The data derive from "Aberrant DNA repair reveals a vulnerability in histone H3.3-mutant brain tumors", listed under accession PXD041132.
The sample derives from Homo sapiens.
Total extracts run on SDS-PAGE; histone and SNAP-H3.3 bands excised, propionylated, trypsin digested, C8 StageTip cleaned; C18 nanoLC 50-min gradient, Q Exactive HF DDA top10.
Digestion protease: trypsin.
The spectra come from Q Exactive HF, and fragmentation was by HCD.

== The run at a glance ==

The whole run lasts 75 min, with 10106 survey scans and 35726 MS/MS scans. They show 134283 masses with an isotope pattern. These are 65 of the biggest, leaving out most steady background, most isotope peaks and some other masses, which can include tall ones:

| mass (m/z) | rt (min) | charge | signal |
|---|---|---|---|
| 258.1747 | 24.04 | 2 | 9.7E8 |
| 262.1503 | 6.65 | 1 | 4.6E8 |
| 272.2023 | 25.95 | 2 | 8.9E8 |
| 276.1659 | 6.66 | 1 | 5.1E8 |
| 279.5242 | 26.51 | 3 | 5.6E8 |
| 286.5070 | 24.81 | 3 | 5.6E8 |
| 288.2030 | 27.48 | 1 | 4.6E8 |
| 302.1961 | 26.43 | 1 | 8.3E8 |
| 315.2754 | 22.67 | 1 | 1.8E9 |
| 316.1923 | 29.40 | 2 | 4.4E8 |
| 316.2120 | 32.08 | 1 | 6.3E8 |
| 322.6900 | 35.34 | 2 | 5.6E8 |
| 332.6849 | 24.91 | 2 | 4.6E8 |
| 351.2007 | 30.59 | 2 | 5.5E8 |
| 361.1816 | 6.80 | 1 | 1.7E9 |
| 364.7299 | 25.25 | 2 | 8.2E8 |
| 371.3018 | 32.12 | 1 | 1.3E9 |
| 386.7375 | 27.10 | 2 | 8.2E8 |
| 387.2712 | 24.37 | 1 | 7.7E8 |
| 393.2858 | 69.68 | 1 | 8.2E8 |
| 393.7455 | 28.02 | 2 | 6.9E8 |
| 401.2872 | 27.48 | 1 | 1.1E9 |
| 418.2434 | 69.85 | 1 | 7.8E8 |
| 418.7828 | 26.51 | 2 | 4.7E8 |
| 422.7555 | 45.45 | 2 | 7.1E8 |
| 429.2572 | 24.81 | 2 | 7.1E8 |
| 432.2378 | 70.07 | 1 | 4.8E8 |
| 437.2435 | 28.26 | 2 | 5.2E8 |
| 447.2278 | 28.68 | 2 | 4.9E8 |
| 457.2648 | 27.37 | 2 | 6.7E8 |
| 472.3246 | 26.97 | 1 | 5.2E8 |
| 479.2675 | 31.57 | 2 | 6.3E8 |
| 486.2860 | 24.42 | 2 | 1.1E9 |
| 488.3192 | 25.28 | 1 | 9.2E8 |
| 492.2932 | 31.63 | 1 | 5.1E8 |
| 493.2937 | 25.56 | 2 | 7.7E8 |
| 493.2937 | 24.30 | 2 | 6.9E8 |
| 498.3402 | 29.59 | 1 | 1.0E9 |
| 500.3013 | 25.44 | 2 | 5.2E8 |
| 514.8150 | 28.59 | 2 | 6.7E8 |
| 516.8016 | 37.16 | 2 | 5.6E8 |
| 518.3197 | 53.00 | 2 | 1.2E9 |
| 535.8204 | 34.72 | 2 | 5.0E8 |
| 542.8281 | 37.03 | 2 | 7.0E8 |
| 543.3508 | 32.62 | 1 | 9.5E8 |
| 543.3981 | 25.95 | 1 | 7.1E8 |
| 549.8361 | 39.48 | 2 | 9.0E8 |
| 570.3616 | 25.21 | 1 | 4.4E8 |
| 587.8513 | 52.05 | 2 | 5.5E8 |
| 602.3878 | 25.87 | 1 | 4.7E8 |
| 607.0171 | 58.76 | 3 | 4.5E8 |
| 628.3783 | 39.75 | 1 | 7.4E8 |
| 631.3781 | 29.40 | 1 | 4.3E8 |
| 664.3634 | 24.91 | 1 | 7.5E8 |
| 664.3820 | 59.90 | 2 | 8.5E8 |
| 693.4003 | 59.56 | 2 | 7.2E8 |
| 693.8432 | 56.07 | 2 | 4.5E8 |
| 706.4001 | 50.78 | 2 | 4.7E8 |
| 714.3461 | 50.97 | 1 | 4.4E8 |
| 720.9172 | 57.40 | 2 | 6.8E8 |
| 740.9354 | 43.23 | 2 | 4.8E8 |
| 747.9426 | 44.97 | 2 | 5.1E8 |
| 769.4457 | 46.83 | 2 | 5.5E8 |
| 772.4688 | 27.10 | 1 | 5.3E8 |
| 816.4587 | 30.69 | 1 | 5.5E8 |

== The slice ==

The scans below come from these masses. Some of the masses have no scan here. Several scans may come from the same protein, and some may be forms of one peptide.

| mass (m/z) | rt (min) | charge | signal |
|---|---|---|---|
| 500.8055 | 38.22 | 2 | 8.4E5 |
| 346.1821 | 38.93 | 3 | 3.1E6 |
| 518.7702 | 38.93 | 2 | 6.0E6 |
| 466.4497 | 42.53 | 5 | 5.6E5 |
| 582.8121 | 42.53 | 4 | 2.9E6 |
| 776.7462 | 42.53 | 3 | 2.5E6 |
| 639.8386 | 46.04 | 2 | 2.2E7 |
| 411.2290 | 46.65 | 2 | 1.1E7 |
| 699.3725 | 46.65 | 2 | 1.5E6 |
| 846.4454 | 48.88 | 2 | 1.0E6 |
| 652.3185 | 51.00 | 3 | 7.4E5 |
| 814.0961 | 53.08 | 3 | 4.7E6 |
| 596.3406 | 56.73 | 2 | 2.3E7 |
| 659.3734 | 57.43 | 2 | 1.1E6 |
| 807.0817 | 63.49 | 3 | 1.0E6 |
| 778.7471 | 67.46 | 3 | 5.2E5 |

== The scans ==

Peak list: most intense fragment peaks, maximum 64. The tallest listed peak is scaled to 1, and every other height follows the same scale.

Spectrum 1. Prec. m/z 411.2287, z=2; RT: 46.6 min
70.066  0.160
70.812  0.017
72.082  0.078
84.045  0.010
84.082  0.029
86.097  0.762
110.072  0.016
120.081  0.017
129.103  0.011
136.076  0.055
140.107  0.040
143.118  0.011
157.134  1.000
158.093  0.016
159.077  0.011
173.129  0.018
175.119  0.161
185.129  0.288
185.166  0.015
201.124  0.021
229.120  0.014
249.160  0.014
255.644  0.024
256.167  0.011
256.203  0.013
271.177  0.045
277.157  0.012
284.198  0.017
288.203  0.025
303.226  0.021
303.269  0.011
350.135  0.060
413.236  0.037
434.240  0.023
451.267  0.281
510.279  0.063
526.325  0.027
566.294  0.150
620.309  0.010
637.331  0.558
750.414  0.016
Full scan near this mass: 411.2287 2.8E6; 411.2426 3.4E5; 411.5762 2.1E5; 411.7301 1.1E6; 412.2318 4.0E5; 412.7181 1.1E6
Peak annotations:
* 175.119 = y1 +R
* 288.203 = y2 +I
* 451.267 = y3 +Y
* 566.294 = y4 +D
* 637.331 = y5 +A
* 750.414 = y6 +L
* 185.129 = b2 +AL
* 256.167 = b3 +A
* 158.093 = y1-17
* 271.177 = y2-17
* 434.240 = y3-17
* 620.309 = y5-17
* 157.134 = a2
* 249.160 = internal-YI-28
* 277.157 = internal-YI
* 350.135 = internal-ADY
* 86.097 = Imm-L/I
* 136.076 = Imm-Y
Best hit: ALADYIR (prob. 0.65); alternatively AIADYLR (prob. 0.30)

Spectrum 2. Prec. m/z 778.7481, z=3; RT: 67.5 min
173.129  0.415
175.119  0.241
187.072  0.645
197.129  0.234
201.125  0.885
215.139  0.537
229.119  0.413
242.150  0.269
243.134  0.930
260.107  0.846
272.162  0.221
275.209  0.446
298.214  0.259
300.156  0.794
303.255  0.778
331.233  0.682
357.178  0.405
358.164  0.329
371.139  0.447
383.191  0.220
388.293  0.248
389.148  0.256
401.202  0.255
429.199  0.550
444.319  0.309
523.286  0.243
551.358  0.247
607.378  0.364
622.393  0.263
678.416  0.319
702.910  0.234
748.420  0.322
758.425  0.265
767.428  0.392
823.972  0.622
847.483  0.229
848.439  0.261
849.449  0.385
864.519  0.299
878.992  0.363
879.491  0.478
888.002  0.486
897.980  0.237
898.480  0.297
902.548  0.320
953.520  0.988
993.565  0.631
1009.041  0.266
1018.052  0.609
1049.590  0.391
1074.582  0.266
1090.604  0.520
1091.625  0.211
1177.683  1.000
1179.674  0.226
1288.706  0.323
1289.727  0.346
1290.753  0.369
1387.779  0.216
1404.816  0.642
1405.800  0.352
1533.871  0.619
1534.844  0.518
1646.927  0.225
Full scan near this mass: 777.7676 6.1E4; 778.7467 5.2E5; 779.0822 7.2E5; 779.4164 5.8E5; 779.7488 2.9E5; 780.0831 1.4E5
Peak annotations:
* 275.209 = y2 +KK
* 388.293 = y3 +L
* 551.358 = y4 +Y
* 622.393 = y5 +A
* 864.519 = y7 +EL
* 993.565 = y8 +E
* 1177.683 = y9 +K[Propionyl]
* 1290.753 = y10 +L
* 1404.816 = y11 +N
* 702.910 = y11^2
* 1533.871 = y12 +E
* 767.428 = y12^2
* 1646.927 = y13 +I
* 823.972 = y13^2
* 888.002 = y14^2 +Q
* 953.520 = y15^2 +M
* 1018.052 = y16^2 +E
* 1074.582 = y17^2 +L
* 187.072 = b2 +AD
* 300.156 = b3 +L
* 429.199 = b4 +E
* 847.483 = y7-17
* 1387.779 = y11-17
* 758.425 = y12-18^2
* 878.992 = y14-18^2
* 879.491 = y14-17^2
* 1009.041 = y16-18^2
* 272.162 = a3
* 401.202 = a4
* 201.125 = internal-DL-28
* 215.139 = internal-LE-28
* 229.119 = internal-DL
* 242.150 = internal-QI
* 243.134 = internal-LE
* 260.107 = internal-MQ
* 298.214 = internal-LK[Propionyl]
* 357.178 = internal-IEN
* 358.164 = internal-DLE
* 371.139 = internal-EMQ-18
* 389.148 = internal-EMQ
Best hit: ADLEMQIENLK[Propionyl]EELAYLKK (prob. 0.80); alternatively ADLEMQIENLKEELAYLK[Propionyl]K (prob. 0.05)

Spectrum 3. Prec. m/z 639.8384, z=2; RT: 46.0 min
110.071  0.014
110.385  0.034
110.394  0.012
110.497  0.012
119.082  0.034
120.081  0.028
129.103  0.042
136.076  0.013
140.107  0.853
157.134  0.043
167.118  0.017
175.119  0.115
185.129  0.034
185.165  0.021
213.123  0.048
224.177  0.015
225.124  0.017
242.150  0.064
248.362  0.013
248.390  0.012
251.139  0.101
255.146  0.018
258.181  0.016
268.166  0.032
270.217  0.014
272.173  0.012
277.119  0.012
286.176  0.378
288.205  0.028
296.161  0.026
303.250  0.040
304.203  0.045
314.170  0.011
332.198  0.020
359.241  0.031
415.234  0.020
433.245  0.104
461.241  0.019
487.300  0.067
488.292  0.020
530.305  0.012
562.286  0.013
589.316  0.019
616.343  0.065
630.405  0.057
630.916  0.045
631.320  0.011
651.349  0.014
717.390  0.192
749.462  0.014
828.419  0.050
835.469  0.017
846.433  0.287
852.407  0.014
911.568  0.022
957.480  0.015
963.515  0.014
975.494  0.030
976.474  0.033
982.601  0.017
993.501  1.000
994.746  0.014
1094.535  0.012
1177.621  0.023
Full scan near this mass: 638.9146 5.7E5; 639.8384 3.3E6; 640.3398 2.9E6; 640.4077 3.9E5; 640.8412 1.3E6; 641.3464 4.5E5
Peak annotations:
* 175.119 = y1 +R
* 288.205 = y2 +L
* 359.241 = y3 +A
* 487.300 = y4 +Q
* 616.343 = y5 +E
* 717.390 = y6 +T
* 846.433 = y7 +E
* 993.501 = y8 +F
* 1177.621 = y9 +K[Propionyl]
* 589.316 = y9^2
* 286.176 = b2 +TK[Propionyl]
* 433.245 = b3 +F
* 562.286 = b4 +E
* 828.419 = y7-18
* 975.494 = y8-18
* 976.474 = y8-17
* 268.166 = b2-18
* 415.234 = b3-18
* 258.181 = a2
* 631.320 = prec-17^2
* 157.134 = internal-AL-28
* 185.129 = internal-AL
* 277.119 = internal-FE
* 304.203 = internal-K[Propionyl]F-28
* 332.198 = internal-K[Propionyl]F
* 461.241 = internal-K[Propionyl]FE
* 120.081 = Imm-F
Best hit: TK[Propionyl]FETEQALR (prob. 0.90)

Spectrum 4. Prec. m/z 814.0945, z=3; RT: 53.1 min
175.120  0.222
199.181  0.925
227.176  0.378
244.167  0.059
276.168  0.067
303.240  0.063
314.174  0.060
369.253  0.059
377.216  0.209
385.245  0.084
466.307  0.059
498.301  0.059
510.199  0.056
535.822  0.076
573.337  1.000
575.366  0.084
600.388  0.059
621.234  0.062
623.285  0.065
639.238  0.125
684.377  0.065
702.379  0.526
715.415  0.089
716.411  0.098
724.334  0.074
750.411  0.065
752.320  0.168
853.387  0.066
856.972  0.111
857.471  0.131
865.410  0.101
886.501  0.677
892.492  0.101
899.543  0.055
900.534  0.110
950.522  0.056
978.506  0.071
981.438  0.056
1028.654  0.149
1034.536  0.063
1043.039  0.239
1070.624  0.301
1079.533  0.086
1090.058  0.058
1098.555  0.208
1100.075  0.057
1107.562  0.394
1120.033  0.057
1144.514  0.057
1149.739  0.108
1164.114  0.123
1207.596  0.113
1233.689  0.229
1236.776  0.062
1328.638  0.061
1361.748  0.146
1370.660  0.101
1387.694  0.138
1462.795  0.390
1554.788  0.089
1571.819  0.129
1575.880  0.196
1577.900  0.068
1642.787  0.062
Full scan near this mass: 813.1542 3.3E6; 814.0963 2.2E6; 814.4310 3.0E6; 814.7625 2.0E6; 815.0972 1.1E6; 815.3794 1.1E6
Peak annotations:
* 175.120 = y1 +R
* 276.168 = y2 +T
* 377.216 = y3 +T
* 573.337 = y5 +PV
* 702.379 = y6 +E
* 886.501 = y7 +K[Propionyl]
* 1070.624 = y8 +K[Propionyl]
* 535.822 = y8^2
* 1233.689 = y9 +Y
* 1361.748 = y10 +Q
* 1462.795 = y11 +T
* 1575.880 = y12 +L
* 856.972 = y13^2 +H
* 892.492 = y14^2 +A
* 1043.039 = y17^2 +GED
* 1107.562 = y18^2 +E
* 1164.114 = y19^2 +L
* 227.176 = b2 +LL
* 865.410 = b8
* 1079.533 = b10 +LT
* 1207.596 = b11 +Q
* 1370.660 = b12 +Y
* 1554.788 = b13 +K[Propionyl]
* 684.377 = y6-18
* 1098.555 = y18-18^2
* 199.181 = a2
* 314.174 = internal-K[Propionyl]E
* 369.253 = internal-K[Propionyl]K[Propionyl]
* 857.471 = y13^2 iso1
Best hit: LLEGEDAHLTQYK[Propionyl]K[Propionyl]EPVTTR (prob. 0.90)

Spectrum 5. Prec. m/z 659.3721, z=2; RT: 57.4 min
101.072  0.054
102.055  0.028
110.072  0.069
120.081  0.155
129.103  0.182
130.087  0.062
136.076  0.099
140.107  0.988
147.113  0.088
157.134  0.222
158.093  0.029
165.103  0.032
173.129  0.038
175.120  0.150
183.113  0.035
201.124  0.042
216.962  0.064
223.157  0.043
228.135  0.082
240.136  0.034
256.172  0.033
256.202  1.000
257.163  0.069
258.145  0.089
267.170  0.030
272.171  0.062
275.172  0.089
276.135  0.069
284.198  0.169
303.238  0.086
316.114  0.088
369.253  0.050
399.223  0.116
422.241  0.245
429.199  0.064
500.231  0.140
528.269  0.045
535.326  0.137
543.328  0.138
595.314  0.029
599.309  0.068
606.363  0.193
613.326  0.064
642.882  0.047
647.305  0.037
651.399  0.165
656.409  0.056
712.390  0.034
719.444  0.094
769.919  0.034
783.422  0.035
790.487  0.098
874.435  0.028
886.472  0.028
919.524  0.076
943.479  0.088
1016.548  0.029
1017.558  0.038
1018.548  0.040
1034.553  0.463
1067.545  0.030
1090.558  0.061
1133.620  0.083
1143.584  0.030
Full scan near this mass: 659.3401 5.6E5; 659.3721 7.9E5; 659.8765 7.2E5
Peak annotations:
* 147.113 = y1 +K
* 275.172 = y2 +Q
* 422.241 = y3 +F
* 535.326 = y4 +L
* 606.363 = y5 +A
* 719.444 = y6 +I
* 790.487 = y7 +A
* 919.524 = y8 +E
* 1034.553 = y9 +D
* 1133.620 = y10 +V
* 284.198 = b2 +K[Propionyl]V
* 399.223 = b3 +D
* 528.269 = b4 +E
* 599.309 = b5 +A
* 712.390 = b6 +I
* 783.422 = b7 +A
* 129.103 = y1-18
* 130.087 = y1-17
* 257.163 = y2-18
* 258.145 = y2-17
* 1016.548 = y9-18
* 267.170 = b2-17
* 157.134 = a1
* 256.202 = a2
* 276.135 = internal-FQ
* 316.114 = internal-DEA
* 369.253 = internal-AIAL
* 429.199 = internal-DEAI
* 101.072 = Imm-Q
* 102.055 = Imm-E
* 120.081 = Imm-F
Best hit: K[Propionyl]VDEAIALFQK (prob. 0.90)

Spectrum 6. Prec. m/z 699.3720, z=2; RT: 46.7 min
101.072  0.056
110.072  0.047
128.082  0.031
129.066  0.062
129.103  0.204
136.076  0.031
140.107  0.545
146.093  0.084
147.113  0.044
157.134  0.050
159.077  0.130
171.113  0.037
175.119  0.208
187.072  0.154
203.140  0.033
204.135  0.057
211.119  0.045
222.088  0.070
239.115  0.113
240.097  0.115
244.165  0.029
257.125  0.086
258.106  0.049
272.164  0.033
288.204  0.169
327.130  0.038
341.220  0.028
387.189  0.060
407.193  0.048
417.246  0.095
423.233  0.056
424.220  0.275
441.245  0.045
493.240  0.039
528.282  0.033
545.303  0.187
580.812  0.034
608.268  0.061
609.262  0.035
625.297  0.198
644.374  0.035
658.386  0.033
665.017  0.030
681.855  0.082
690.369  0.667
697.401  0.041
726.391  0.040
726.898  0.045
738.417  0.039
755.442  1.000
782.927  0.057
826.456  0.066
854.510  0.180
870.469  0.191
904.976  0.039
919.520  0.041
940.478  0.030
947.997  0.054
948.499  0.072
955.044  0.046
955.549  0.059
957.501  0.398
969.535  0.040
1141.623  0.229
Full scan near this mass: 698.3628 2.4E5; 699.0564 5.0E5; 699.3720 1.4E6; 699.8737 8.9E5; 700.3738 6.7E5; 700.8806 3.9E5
Peak annotations:
* 175.119 = y1 +R
* 288.204 = y2 +I
* 417.246 = y3 +E
* 545.303 = y4 +Q
* 658.386 = y5 +I
* 755.442 = y6 +P
* 870.469 = y7 +D
* 957.501 = y8 +S
* 1141.623 = y9 +K[Propionyl]
* 257.125 = b2 +QQ
* 441.245 = b3 +K[Propionyl]
* 528.282 = b4 +S
* 738.417 = y6-17
* 940.478 = y8-17
* 239.115 = b2-18
* 240.097 = b2-17
* 423.233 = b3-18
* 424.220 = b3-17
* 625.297 = b5-18
* 101.072 = a1
* 690.369 = prec-18^2
* 387.189 = internal-K[Propionyl]SD
Best hit: QQK[Propionyl]SDPIQEIR (prob. 0.90)

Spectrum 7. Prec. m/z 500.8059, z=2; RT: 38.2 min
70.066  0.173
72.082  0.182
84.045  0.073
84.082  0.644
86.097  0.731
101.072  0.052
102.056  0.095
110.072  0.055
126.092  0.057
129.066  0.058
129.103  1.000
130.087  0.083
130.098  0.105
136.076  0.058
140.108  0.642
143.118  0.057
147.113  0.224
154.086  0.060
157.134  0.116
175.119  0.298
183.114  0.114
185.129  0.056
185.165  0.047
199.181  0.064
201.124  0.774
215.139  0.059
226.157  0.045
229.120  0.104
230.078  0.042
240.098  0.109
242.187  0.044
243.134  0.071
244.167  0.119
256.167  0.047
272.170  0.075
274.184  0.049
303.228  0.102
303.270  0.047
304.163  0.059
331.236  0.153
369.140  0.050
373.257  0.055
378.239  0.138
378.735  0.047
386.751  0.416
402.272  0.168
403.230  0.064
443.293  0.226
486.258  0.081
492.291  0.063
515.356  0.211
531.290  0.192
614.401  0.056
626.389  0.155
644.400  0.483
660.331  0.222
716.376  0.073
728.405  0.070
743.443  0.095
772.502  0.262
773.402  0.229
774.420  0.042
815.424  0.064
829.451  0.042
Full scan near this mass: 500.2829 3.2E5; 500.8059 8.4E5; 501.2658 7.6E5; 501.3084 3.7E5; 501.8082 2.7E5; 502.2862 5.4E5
Peak annotations:
* 147.113 = y1 +K
* 331.236 = y2 +K[Propionyl]
* 402.272 = y3 +A
* 515.356 = y4 +I
* 644.400 = y5 +E
* 772.502 = y6 +K
* 386.751 = y6^2
* 443.293 = y7^2 +I
* 229.120 = b2 +DI
* 486.258 = b4 +KE
* 129.103 = y1-18
* 130.087 = y1-17
* 626.389 = y5-18
* 378.239 = y6-17^2
* 201.124 = a2
* 492.291 = prec-17^2
* 157.134 = internal-IA-28
* 185.129 = internal-IA
* 215.139 = internal-EI-28
* 242.187 = internal-IK
* 243.134 = internal-EI
* 256.167 = internal-AK[Propionyl]
* 84.045 = Imm-E-18
* 84.082 = Imm-K-17
* 86.097 = Imm-L/I
* 102.056 = Imm-E
Best hit: DIKEIAK[Propionyl]K (prob. 0.90)

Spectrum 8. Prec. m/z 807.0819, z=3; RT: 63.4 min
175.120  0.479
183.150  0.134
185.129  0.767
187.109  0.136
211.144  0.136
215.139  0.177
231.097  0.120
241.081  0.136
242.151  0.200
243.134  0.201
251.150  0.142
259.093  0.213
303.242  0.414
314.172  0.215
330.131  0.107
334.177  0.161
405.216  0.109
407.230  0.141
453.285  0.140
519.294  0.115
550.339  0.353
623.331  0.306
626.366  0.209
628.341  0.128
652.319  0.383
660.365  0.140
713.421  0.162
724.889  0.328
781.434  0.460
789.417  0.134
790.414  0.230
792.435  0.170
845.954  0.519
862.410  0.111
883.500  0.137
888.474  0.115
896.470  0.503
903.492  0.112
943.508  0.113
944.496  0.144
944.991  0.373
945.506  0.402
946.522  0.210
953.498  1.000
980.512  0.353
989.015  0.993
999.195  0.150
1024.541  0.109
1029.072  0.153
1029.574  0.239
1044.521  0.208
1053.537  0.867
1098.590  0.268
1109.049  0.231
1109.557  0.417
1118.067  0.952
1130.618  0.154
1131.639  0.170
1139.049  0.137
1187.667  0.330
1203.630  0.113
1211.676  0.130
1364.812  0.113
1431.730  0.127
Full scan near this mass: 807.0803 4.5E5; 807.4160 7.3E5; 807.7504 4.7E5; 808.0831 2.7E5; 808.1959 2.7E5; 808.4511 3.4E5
Peak annotations:
* 175.120 = y1 +R
* 652.319 = y4 +WYQ
* 660.365 = y9^2
* 724.889 = y10^2 +E
* 781.434 = y11^2 +L
* 845.954 = y12^2 +E
* 896.470 = y13^2 +T
* 953.498 = y14^2 +N
* 989.015 = y15^2 +A
* 1053.537 = y16^2 +E
* 1118.067 = y17^2 +E
* 185.129 = b2 +AL
* 314.172 = b3 +E
* 1203.630 = y8-17
* 1431.730 = y10-17
* 944.496 = y14-18^2
* 944.991 = y14-17^2
* 980.512 = y15-17^2
* 1044.521 = y16-18^2
* 1109.049 = y17-18^2
* 1109.557 = y17-17^2
* 215.139 = internal-LE-28
* 231.097 = internal-TE
* 241.081 = internal-EE-18
* 243.134 = internal-LE
* 259.093 = internal-EE
* 330.131 = internal-EEA
Best hit: ALEEANTELEVK[Propionyl]IRDWYQR (prob. 0.85)

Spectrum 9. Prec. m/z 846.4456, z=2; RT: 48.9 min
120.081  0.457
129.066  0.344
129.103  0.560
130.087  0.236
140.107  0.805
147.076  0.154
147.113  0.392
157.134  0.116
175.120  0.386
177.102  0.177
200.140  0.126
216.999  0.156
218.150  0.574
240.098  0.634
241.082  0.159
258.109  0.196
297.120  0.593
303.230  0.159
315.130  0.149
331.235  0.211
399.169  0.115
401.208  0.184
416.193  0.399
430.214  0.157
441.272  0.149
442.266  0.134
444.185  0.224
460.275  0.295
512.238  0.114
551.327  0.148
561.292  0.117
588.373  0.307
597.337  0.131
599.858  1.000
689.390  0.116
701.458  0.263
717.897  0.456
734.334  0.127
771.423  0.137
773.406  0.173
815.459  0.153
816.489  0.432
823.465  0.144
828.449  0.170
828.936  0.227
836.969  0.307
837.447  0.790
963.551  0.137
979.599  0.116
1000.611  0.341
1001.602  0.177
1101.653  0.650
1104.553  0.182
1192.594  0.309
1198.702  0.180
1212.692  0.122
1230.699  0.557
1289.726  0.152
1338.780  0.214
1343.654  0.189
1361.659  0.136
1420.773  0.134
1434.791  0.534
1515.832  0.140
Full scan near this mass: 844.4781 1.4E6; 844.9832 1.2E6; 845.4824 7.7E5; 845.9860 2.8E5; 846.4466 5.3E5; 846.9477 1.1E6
Peak annotations:
* 147.113 = y1 +K
* 218.150 = y2 +A
* 331.235 = y3 +I
* 460.275 = y4 +E
* 588.373 = y5 +K
* 701.458 = y6 +I
* 816.489 = y7 +D
* 1000.611 = y8 +K[Propionyl]
* 1101.653 = y9 +T
* 551.327 = y9^2
* 1230.699 = y10 +E
* 689.390 = y11^2 +F
* 1434.791 = y12 +G
* 717.897 = y12^2
* 258.109 = b2 +EQ
* 315.130 = b3 +G
* 1361.659 = b11
* 129.103 = y1-18
* 130.087 = y1-17
* 200.140 = y2-18
* 442.266 = y4-18
* 1212.692 = y10-18
* 240.098 = b2-18
* 241.082 = b2-17
* 297.120 = b3-18
* 444.185 = b4-18
* 1343.654 = b11-18
* 837.447 = prec-18^2
* 120.081 = Imm-F
Best hit: EQGFETK[Propionyl]DIKEIAK (prob. 0.90)

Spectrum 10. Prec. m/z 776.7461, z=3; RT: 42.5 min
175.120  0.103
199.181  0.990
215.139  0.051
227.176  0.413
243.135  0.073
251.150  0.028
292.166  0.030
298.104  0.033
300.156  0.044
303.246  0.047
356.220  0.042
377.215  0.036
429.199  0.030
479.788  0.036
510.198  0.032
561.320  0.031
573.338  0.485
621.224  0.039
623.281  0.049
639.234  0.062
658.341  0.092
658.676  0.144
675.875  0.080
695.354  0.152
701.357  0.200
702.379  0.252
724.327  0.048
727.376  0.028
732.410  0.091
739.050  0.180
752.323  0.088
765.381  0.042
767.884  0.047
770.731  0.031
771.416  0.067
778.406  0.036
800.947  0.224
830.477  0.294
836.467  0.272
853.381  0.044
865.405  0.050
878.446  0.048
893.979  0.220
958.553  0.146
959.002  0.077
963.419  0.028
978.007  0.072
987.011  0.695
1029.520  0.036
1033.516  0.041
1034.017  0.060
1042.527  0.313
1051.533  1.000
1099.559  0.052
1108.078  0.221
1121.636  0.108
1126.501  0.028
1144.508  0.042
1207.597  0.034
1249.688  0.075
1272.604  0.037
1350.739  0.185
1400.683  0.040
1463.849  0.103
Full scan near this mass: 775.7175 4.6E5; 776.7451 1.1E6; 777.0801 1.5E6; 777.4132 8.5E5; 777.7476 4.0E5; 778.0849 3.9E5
Relative to scan 4, the neutral mass is about 112.05 Da lighter. Shared peaks include that scan's b2, b8, b11, y1, y3, y5 and y6. Shifted by that mass, divided by the ion's charge: that scan's y8^2 to 479.788, y9 to 1121.636, y10 to 1249.688, y11 to 1350.739, y13^2 to 800.947.
Peak annotations:
* 175.120 = y1 +R
* 377.215 = y3 +TT
* 573.338 = y5 +PV
* 702.379 = y6 +E
* 830.477 = y7 +K
* 479.788 = y8^2 +K
* 1121.636 = y9 +Y
* 561.320 = y9^2
* 1249.688 = y10 +Q
* 1350.739 = y11 +T
* 675.875 = y11^2
* 732.410 = y12^2 +L
* 800.947 = y13^2 +H
* 836.467 = y14^2 +A
* 893.979 = y15^2 +D
* 987.011 = y17^2 +GE
* 658.341 = y17^3
* 1051.533 = y18^2 +E
* 701.357 = y18^3
* 1108.078 = y19^2 +L
* 739.050 = y19^3
* 227.176 = b2 +LL
* 356.220 = b3 +E
* 865.405 = b8
* 1207.597 = b11 +LTQ
* 878.446 = b15^2
* 978.007 = y17-18^2
* 1042.527 = y18-18^2
* 1099.559 = y19-17^2
* 199.181 = a2
* 215.139 = internal-LT
* 243.135 = internal-LE
* 251.150 = internal-HL
* 292.166 = internal-YK
* 300.156 = internal-LEG
* 429.199 = internal-LEGE
* 658.676 = y17^3 iso1
Best hit: LLEGEDAHLTQYKKEPVTTR (prob. 0.99)

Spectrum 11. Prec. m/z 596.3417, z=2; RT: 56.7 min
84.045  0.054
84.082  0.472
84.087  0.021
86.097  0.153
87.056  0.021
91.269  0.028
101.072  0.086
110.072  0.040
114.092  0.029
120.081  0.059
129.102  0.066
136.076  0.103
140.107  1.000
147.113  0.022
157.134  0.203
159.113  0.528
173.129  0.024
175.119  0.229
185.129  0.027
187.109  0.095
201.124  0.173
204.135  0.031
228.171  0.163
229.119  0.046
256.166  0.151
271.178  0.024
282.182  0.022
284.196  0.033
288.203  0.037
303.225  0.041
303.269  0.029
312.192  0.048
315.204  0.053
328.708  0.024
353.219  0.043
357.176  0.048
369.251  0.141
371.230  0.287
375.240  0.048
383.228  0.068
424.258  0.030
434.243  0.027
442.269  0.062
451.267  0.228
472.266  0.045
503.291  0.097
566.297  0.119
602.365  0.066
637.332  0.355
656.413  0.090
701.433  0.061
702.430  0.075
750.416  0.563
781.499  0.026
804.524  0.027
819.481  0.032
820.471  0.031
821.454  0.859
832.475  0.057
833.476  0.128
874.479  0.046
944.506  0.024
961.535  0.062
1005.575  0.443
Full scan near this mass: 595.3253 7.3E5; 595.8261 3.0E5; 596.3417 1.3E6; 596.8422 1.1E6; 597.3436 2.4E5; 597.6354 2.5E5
Peak annotations:
* 175.119 = y1 +R
* 288.203 = y2 +I
* 451.267 = y3 +Y
* 566.297 = y4 +D
* 637.332 = y5 +A
* 750.416 = y6 +L
* 821.454 = y7 +A
* 1005.575 = y8 +K[Propionyl]
* 503.291 = y8^2
* 187.109 = b2 +SV
* 371.230 = b3 +K[Propionyl]
* 442.269 = b4 +A
* 271.178 = y2-17
* 434.243 = y3-17
* 353.219 = b3-18
* 424.258 = b4-18
* 159.113 = a2
* 157.134 = internal-AL-28
* 185.129 = internal-AL
* 228.171 = internal-K[Propionyl]A-28
* 256.166 = internal-K[Propionyl]A
* 284.196 = internal-VK[Propionyl]
* 369.251 = internal-K[Propionyl]AL
* 86.097 = Imm-L/I
* 136.076 = Imm-Y
Best hit: SVK[Propionyl]ALADYIR (prob. 0.90)

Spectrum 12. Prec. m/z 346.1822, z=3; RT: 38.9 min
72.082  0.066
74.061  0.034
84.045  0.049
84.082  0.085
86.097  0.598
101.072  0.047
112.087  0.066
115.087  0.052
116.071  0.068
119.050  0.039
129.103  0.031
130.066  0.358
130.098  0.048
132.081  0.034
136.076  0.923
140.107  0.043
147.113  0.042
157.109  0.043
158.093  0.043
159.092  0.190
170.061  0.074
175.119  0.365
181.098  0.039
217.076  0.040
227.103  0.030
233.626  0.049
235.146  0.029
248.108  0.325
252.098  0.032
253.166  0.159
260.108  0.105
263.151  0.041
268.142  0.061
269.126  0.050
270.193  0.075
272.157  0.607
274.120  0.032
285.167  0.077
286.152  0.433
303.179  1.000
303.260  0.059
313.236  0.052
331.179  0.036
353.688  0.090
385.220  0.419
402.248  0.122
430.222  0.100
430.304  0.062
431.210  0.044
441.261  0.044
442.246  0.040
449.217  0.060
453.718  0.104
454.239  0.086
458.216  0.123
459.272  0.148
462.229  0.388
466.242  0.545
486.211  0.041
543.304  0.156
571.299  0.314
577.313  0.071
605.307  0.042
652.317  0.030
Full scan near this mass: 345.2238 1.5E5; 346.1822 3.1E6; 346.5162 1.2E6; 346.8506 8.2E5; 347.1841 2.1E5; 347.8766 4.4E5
Peak annotations:
* 175.119 = y1 +R
* 303.179 = y2 +Q
* 466.242 = y3 +Y
* 233.626 = y3^2
* 652.317 = y4 +W
* 462.229 = y6^2 +RD
* 270.193 = b2 +IR
* 385.220 = b3 +D
* 571.299 = b4 +W
* 286.152 = b4^2
* 157.109 = y1-18
* 158.093 = y1-17
* 285.167 = y2-18
* 449.217 = y3-17
* 453.718 = y6-17^2
* 253.166 = b2-17
* 543.304 = a4
* 458.216 = internal-RDW
* 84.045 = Imm-Q-17
* 86.097 = Imm-L/I
* 101.072 = Imm-Q
* 112.087 = Imm-R-17
* 136.076 = Imm-Y
* 159.092 = Imm-W
Best hit: IRDWYQR (prob. 0.99)

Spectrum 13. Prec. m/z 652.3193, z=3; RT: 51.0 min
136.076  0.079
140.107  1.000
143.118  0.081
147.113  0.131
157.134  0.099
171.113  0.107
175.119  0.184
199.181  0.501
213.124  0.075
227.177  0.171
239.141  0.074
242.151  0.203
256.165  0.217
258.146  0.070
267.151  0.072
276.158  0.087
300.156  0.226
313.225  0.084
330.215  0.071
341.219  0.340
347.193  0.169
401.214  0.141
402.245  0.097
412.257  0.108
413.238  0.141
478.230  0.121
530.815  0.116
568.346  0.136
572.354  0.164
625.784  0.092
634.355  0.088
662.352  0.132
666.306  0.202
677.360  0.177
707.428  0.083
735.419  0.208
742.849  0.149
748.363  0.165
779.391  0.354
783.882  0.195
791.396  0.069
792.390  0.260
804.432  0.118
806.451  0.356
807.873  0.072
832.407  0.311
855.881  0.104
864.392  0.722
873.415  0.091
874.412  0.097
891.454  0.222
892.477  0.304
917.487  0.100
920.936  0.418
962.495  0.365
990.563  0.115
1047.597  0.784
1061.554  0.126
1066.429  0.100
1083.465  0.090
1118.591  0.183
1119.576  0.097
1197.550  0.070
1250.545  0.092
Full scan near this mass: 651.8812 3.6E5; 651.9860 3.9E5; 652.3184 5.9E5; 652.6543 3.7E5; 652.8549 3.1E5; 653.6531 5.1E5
Peak annotations:
* 147.113 = y1 +K
* 276.158 = y2 +E
* 347.193 = y3 +A
* 478.230 = y4 +M
* 662.352 = y5 +K[Propionyl]
* 791.396 = y6 +E
* 1197.550 = y9 +DQY
* 742.849 = y11^2 +MR
* 864.392 = y13^2 +NE
* 920.936 = y14^2 +L
* 227.177 = b2 +IL
* 341.219 = b3 +N
* 258.146 = y2-18
* 855.881 = y13-17^2
* 199.181 = a2
* 313.225 = a3
* 136.076 = Imm-Y
Best hit: ILNEMRDQYEK[Propionyl]MAEK picked at isotope +1 (prob. 0.90)

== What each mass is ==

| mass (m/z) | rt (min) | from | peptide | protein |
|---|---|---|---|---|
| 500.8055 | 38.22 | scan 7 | DIKEIAK[Propionyl]K | ADK |
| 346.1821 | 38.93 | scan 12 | IRDWYQR | KRT17 (or a close relative), a contaminant |
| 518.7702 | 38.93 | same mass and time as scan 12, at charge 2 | IRDWYQR | KRT17 (or a close relative), a contaminant |
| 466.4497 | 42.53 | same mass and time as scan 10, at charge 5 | LLEGEDAHLTQYKKEPVTTR | KRT17 (or a close relative), a contaminant |
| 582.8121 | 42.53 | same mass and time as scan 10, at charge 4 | LLEGEDAHLTQYKKEPVTTR | KRT17 (or a close relative), a contaminant |
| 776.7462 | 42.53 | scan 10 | LLEGEDAHLTQYKKEPVTTR | KRT17 (or a close relative), a contaminant |
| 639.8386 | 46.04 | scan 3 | TK[Propionyl]FETEQALR | KRT17 (or a close relative), a contaminant |
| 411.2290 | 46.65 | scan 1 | ALADYIR (I or L uncertain) | ERP44 (or a close relative) |
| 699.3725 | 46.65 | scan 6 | QQK[Propionyl]SDPIQEIR | ERP44 |
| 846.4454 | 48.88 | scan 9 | EQGFETK[Propionyl]DIKEIAK | ADK |
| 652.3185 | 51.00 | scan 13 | ILNEMRDQYEK[Propionyl]MAEK picked at isotope +1 | KRT17 (or a close relative), a contaminant |
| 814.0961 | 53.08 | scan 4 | LLEGEDAHLTQYK[Propionyl]K[Propionyl]EPVTTR | KRT17 (or a close relative), a contaminant |
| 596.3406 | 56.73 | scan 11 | SVK[Propionyl]ALADYIR | ERP44 |
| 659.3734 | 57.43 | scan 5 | K[Propionyl]VDEAIALFQK | VARS1 |
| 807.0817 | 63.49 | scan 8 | ALEEANTELEVK[Propionyl]IRDWYQR | KRT17 (or a close relative), a contaminant |
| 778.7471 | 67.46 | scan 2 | ADLEMQIENLK[Propionyl]EELAYLKK (site uncertain) | KRT17 (or a close relative), a contaminant |

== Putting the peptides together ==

- Scans 1, 6 and 11: 3 peptides of Endoplasmic reticulum resident protein 44 (ERP44, Q9BS26). These scans cover residues 128-148 of its 406 residues. 1 of the peptides could also come from a close relative.
- Scans 2, 3, 4, 8, 10, 12 and 13: 6 peptides of Keratin, type I cytoskeletal 17 (KRT17, Q04695), a common contaminant. These scans cover residues 104-122, 171-180, 202-220, 252-266 and 387-406 of its 432 residues. 3 of the peptides could also come from a close relative.
- Scans 7 and 9: 2 peptides of Adenosine kinase (ADK, P55263). These scans cover residues 250-264 of its 362 residues.